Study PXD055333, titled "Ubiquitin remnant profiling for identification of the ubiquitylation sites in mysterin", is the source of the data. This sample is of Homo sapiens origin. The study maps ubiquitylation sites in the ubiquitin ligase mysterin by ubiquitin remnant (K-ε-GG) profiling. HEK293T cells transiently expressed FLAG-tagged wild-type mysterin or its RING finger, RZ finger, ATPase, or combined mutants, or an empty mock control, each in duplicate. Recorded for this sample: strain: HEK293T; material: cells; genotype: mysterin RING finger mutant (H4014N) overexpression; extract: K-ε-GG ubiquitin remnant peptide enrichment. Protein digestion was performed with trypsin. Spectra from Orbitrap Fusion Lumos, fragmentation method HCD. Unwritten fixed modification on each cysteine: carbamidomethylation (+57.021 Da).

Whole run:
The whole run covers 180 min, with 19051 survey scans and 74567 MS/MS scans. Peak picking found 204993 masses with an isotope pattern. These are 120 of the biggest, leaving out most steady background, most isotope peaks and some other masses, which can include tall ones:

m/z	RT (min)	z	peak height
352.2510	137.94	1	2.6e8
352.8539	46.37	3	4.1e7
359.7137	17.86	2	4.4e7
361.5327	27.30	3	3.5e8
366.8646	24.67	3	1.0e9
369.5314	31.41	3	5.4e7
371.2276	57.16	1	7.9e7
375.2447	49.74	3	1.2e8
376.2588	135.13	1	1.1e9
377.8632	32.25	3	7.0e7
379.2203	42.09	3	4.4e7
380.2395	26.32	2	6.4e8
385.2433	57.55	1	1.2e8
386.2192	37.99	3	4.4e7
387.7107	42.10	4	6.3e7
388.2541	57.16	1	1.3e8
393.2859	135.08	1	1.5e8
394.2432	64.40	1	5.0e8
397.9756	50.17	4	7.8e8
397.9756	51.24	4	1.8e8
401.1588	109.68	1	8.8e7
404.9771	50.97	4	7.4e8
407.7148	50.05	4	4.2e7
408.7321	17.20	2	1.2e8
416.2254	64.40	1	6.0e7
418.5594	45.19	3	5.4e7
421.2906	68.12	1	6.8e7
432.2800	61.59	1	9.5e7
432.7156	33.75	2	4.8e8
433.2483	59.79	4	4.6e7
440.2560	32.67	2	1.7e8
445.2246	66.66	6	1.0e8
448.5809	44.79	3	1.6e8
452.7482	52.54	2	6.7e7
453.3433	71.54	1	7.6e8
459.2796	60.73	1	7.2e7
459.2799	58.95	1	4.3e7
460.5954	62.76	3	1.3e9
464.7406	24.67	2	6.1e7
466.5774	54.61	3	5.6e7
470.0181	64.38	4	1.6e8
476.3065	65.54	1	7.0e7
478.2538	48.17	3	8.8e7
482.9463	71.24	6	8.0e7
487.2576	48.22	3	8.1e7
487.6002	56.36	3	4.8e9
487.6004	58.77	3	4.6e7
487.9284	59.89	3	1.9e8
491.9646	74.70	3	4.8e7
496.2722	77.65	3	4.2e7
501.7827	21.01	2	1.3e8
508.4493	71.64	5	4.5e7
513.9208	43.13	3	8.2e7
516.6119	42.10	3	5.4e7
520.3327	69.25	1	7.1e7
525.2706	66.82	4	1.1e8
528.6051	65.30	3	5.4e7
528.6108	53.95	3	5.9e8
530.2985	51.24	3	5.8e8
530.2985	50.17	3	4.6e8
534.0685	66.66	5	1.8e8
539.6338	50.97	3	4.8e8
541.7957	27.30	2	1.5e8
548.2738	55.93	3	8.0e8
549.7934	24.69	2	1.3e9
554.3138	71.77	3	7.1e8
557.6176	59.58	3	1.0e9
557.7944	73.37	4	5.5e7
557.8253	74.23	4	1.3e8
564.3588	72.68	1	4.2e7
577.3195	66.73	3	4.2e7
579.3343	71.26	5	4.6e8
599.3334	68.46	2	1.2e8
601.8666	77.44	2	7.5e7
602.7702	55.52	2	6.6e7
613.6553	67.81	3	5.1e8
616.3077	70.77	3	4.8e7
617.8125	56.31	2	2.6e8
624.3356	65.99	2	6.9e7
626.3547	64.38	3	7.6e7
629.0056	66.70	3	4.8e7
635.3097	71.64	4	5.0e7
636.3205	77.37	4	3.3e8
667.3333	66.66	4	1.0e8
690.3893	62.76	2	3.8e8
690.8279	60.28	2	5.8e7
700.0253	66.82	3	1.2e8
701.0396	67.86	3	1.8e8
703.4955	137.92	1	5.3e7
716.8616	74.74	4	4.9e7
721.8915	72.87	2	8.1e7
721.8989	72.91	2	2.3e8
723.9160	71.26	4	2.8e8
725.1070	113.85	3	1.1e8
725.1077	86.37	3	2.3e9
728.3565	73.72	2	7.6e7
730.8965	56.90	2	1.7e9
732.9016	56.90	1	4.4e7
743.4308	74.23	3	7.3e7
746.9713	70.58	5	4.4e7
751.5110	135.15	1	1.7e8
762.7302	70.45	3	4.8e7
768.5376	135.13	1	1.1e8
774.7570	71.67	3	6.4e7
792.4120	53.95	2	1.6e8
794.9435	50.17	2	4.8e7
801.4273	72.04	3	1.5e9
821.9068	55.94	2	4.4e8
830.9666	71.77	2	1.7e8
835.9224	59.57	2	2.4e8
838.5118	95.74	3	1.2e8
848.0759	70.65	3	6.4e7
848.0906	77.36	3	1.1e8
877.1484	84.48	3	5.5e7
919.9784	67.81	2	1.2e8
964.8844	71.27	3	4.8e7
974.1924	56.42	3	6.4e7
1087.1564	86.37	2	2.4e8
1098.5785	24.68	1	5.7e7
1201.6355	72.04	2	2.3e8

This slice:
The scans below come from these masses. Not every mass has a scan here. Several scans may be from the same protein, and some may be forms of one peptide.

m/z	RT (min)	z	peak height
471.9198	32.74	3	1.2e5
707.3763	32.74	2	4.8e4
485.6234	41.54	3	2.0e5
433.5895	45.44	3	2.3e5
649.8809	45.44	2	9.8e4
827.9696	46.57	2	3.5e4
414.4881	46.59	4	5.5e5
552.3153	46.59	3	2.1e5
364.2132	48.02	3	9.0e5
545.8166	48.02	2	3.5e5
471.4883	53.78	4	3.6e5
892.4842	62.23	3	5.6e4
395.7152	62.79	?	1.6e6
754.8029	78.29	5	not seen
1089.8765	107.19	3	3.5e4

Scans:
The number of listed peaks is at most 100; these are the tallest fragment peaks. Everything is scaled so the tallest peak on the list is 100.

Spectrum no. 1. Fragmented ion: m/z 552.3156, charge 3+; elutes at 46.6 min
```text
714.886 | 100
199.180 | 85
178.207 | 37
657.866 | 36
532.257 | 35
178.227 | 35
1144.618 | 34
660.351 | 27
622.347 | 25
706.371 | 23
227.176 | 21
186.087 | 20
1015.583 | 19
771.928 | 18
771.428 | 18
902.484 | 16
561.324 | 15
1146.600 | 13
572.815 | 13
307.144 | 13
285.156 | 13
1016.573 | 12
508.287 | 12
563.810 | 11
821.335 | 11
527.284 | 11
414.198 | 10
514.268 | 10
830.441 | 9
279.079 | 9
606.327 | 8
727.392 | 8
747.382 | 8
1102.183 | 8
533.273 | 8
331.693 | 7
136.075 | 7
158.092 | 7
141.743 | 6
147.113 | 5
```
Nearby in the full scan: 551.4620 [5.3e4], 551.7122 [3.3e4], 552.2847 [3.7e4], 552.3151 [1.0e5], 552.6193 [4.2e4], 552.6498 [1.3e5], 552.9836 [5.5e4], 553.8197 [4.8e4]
Assignments:
m/z 147.113: y1 +K
m/z 307.144: y2 +C
m/z 532.257: y4 +PQ
m/z 660.351: y5 +K
m/z 902.484: y6 +K(gg)
m/z 1015.583: y7 +L
m/z 508.287: y7++
m/z 1144.618: y8 +E
m/z 572.815: y8++
m/z 622.347: y9++ +V
m/z 657.866: y10++ +A
m/z 714.886: y11++ +N
m/z 771.428: y12++ +I
m/z 227.176: b2 +LI
m/z 563.810: y8-H2O++
m/z 706.371: y11-NH3++
m/z 199.180: a2
m/z 158.092: internal NA-CO
m/z 186.087: internal NA
m/z 285.156: internal NAV
m/z 414.198: internal NAVE
m/z 771.928: y12++ isotope
Interpretation: LINAVELK(gg)KPQCK
ID confidence: 98%
Source protein: Methionine--tRNA ligase, cytoplasmic (MARS1, P56192)

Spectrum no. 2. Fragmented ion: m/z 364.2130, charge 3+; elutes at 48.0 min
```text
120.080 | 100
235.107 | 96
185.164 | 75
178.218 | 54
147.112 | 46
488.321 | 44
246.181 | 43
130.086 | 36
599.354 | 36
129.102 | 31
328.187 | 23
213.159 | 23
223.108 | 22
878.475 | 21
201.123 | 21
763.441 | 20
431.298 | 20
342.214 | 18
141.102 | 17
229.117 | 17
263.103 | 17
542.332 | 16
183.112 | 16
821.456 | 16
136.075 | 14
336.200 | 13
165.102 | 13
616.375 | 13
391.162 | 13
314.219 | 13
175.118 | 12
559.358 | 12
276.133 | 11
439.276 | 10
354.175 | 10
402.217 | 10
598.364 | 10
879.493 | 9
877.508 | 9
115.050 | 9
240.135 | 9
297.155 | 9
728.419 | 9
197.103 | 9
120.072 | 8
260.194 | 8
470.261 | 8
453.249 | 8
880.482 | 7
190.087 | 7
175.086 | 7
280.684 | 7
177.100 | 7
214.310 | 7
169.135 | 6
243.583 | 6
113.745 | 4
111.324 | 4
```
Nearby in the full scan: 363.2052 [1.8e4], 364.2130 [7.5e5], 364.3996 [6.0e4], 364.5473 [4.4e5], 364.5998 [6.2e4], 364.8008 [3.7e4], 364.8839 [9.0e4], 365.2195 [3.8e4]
Assignments:
m/z 147.112: y1 +K
m/z 246.181: y2 +V
m/z 488.321: y3 +K(gg)
m/z 616.375: y4 +Q
m/z 763.441: y5 +F
m/z 878.475: y6 +D
m/z 213.159: b2 +VL
m/z 328.187: b3 +D
m/z 129.102: y1-H2O
m/z 130.086: y1-NH3
m/z 598.364: y4-H2O
m/z 599.354: y4-NH3
m/z 185.164: a2
m/z 201.123: internal LD-CO
m/z 229.117: internal LD
m/z 235.107: internal DF-CO
m/z 263.103: internal DF
m/z 276.133: internal FQ
m/z 314.219: internal K(gg)V-CO
m/z 342.214: internal K(gg)V
m/z 391.162: internal DFQ
m/z 120.080: immonium F
Interpretation: VLDFQK(gg)VK
ID confidence: 99%
Source protein: U2 small nuclear ribonucleoprotein A' (SNRPA1, P09661)

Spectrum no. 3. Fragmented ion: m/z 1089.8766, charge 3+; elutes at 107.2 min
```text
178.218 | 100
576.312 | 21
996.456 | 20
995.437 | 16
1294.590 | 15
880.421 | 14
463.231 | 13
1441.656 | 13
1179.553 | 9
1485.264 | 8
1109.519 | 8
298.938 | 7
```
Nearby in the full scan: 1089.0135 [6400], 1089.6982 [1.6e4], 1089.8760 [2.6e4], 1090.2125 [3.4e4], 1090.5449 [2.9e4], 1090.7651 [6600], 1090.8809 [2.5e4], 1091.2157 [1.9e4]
Assignments:
m/z 880.421: y7
m/z 995.437: y8 +D
m/z 1179.553: y10 +AI
m/z 1294.590: y11 +D
m/z 1441.656: y12 +F
m/z 463.231: b3 +GYK(gg)
m/z 576.312: b4 +I
Interpretation: GYK(gg)IPVIENLGATLDQFDAIDFSDNEIR
ID confidence: 90%
Source protein: U2 small nuclear ribonucleoprotein A' (SNRPA1, P09661)

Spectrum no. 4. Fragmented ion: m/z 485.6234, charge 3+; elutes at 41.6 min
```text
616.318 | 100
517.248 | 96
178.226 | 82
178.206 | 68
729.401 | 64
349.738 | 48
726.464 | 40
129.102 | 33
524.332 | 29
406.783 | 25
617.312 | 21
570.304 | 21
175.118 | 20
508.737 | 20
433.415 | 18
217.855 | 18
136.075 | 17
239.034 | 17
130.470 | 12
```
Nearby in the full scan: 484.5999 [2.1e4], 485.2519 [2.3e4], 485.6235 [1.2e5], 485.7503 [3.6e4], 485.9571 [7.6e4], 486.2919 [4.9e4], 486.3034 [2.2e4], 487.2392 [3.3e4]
Assignments:
m/z 175.118: y1 +R
m/z 517.248: y4 +NNN
m/z 616.318: y5 +V
m/z 729.401: y6 +L
m/z 726.464: b5
Interpretation: RLK(gg)TLLVNNNR
ID confidence: 90%
Source protein: U2 small nuclear ribonucleoprotein A' (SNRPA1, P09661)

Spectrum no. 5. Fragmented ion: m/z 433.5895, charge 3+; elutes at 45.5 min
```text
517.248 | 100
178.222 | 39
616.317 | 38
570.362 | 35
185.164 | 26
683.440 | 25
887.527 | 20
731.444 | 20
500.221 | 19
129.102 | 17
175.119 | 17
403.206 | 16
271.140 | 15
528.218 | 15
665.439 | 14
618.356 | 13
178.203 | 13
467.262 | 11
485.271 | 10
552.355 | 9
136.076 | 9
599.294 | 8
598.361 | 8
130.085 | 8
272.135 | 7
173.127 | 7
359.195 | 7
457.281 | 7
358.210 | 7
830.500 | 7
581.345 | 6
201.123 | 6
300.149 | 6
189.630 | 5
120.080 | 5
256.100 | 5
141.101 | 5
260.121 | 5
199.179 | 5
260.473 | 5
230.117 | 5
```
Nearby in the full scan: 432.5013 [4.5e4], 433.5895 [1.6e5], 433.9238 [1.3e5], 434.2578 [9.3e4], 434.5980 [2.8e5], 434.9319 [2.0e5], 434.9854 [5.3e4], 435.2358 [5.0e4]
Compared with scan 4, this peptide measures about 156.10 Da lighter. Recurring here: scan 4's y1, y4 and y5. Shifted by that mass: scan 4's b5 to 570.362 (b4 here).
Assignments:
m/z 175.119: y1 +R
m/z 403.206: y3 +NN
m/z 517.248: y4 +N
m/z 616.317: y5 +V
m/z 457.281: b3 +LK(gg)T
m/z 570.362: b4 +L
m/z 683.440: b5 +L
m/z 272.135: y2-NH3
m/z 500.221: y4-NH3
m/z 599.294: y5-NH3
m/z 300.149: y5-NH3++
m/z 552.355: b4-H2O
m/z 665.439: b5-H2O
Interpretation: LK(gg)TLLVNNNR
ID confidence: 99%
Source protein: U2 small nuclear ribonucleoprotein A' (SNRPA1, P09661)

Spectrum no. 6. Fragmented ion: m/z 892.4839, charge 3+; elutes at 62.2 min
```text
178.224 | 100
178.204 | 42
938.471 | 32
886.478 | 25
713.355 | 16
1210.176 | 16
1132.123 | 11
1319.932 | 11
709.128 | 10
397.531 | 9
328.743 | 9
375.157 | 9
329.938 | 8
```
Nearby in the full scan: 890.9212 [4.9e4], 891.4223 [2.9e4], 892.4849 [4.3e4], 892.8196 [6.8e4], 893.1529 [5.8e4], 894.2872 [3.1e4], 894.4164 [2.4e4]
Assignments:
m/z 713.355: y7
m/z 938.471: y9 +PQ
m/z 1132.123: y19++
m/z 1210.176: y21++ +GV
m/z 886.478: precursor-H2O+++
Interpretation: QQGVLALRPYLQK(gg)QPQPSPAEGR
ID confidence: 60%
Source protein: Methionine--tRNA ligase, cytoplasmic (MARS1, P56192), if the peptide is right

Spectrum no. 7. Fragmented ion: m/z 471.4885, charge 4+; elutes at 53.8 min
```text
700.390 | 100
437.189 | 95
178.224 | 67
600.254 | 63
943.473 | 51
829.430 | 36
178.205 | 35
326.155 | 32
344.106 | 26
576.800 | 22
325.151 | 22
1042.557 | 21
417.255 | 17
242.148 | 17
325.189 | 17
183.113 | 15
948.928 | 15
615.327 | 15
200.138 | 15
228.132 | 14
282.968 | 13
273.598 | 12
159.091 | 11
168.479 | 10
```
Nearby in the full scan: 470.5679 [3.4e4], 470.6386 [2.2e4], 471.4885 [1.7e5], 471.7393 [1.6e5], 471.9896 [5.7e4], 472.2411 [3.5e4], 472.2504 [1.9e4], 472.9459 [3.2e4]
Assignments:
m/z 417.255: y2 +K(gg)R
m/z 700.390: y4 +PW
m/z 829.430: y5 +E
m/z 943.473: y6 +N
m/z 437.189: b4
m/z 600.254: b5 +Y
m/z 576.800: y8-H2O++
m/z 200.138: internal QV-CO
m/z 228.132: internal QV
m/z 242.148: internal IQ
m/z 159.091: immonium W
Interpretation: HGNQYIQVNEPWK(gg)R
ID confidence: 99%
Source protein: Methionine--tRNA ligase, cytoplasmic (MARS1, P56192)

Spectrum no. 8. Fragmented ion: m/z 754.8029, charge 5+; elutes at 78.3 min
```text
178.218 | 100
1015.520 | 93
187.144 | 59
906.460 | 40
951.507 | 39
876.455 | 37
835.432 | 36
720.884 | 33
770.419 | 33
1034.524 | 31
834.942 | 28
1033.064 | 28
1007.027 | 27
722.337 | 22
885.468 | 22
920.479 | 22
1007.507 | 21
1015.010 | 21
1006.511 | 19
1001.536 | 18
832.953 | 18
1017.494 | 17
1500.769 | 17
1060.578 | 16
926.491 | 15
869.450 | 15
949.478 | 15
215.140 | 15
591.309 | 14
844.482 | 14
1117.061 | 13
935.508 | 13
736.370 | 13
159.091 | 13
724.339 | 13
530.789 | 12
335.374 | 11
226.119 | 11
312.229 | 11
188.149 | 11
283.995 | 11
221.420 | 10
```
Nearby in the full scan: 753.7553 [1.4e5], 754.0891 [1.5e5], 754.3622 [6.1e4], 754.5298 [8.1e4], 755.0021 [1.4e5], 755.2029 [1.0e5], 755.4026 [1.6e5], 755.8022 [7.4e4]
Assignments:
m/z 591.309: y5
m/z 722.337: y6 +M
m/z 835.432: y7 +L
m/z 906.460: y8 +A
m/z 1034.524: y9 +Q
m/z 1500.769: y13
m/z 951.507: y17++
m/z 720.884: b14++
m/z 770.419: b15++ +V
m/z 834.942: b16++ +E
m/z 885.468: b17++ +T
m/z 1060.578: b30+++
m/z 1017.494: y9-NH3
m/z 876.455: b17-H2O++
m/z 926.491: b18-NH3++
Interpretation: FGGGQAK(gg)TSPKPAVVETVTTAKPQQIQALMDEVTK
ID confidence: 55%
Not ruled out: FGGGQAKTSPK(gg)PAVVETVTTAKPQQIQALMDEVTK, 30%
Source protein: Methionine--tRNA ligase, cytoplasmic (MARS1, P56192)

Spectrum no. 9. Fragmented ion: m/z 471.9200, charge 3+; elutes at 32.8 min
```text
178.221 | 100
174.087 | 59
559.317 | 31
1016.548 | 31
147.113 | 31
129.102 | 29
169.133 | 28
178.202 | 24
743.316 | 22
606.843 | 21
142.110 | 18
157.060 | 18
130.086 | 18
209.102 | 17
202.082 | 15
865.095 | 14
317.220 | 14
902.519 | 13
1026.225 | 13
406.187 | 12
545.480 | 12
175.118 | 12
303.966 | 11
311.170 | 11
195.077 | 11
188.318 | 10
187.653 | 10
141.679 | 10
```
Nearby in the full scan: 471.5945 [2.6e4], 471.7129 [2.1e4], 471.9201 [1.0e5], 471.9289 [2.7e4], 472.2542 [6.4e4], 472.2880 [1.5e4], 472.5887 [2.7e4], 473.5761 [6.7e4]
Assignments:
m/z 147.113: y1 +K
m/z 317.220: y3 +AV
m/z 559.317: y5 +NQ
m/z 902.519: y7 +TK(gg)
m/z 1016.548: y8 +N
m/z 606.843: y10++ +PV
m/z 202.082: b2 +NS
m/z 129.102: y1-H2O
m/z 130.086: y1-NH3
m/z 174.087: a2
m/z 311.170: internal PVN
Interpretation: NSPVNTK(gg)NQAVK
ID confidence: 99%
Source protein: Actin-related protein 2/3 complex subunit 5-like protein (ARPC5L, Q9BPX5)

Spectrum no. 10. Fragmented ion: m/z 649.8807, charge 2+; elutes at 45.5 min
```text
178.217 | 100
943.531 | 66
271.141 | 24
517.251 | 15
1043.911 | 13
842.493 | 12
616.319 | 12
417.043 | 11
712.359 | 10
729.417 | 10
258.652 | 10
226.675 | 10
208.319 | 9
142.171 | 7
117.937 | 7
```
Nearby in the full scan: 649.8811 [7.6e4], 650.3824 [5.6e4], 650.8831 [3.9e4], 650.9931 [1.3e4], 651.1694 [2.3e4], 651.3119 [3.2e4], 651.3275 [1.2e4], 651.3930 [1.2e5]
Assignments:
m/z 517.251: y4
m/z 616.319: y5 +V
m/z 842.493: y7 +LL
m/z 943.531: y8 +T
Interpretation: LK(gg)TLLVNNNR
ID confidence: 90%
Source protein: U2 small nuclear ribonucleoprotein A' (SNRPA1, P09661)

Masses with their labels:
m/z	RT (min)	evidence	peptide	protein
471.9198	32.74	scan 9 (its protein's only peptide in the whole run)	NSPVNTK(gg)NQAVK	ARPC5L (rests on one peptide)
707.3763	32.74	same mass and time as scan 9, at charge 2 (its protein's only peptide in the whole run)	NSPVNTK(gg)NQAVK	ARPC5L (rests on one peptide)
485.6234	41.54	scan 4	RLK(gg)TLLVNNNR	SNRPA1
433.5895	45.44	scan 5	LK(gg)TLLVNNNR	SNRPA1
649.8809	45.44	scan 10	LK(gg)TLLVNNNR	SNRPA1
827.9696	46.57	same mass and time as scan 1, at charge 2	LINAVELK(gg)KPQCK	MARS1
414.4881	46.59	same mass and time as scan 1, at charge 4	LINAVELK(gg)KPQCK	MARS1
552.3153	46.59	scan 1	LINAVELK(gg)KPQCK	MARS1
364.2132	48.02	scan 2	VLDFQK(gg)VK	SNRPA1
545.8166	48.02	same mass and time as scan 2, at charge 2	VLDFQK(gg)VK	SNRPA1
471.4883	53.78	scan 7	HGNQYIQVNEPWK(gg)R	MARS1
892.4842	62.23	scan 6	QQGVLALRPYLQK(gg)QPQPSPAEGR (uncertain)	MARS1, if the peptide is right
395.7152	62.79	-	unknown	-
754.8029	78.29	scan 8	FGGGQAK(gg)TSPKPAVVETVTTAKPQQIQALMDEVTK (site uncertain)	MARS1
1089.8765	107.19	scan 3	GYK(gg)IPVIENLGATLDQFDAIDFSDNEIR	SNRPA1

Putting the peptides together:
- Scans 1, 7 and 8: 3 peptides of Methionine--tRNA ligase, cytoplasmic (MARS1, P56192). These scans cover residues 424-436, 714-727 and 817-851 of its 900 residues. Scan 6 may belong here too.
- Scans 2, 3, 4, 5 and 10: 4 peptides of U2 small nuclear ribonucleoprotein A' (SNRPA1, P09661). These scans cover residues 28-55, 65-75 and 144-151 of its 255 residues.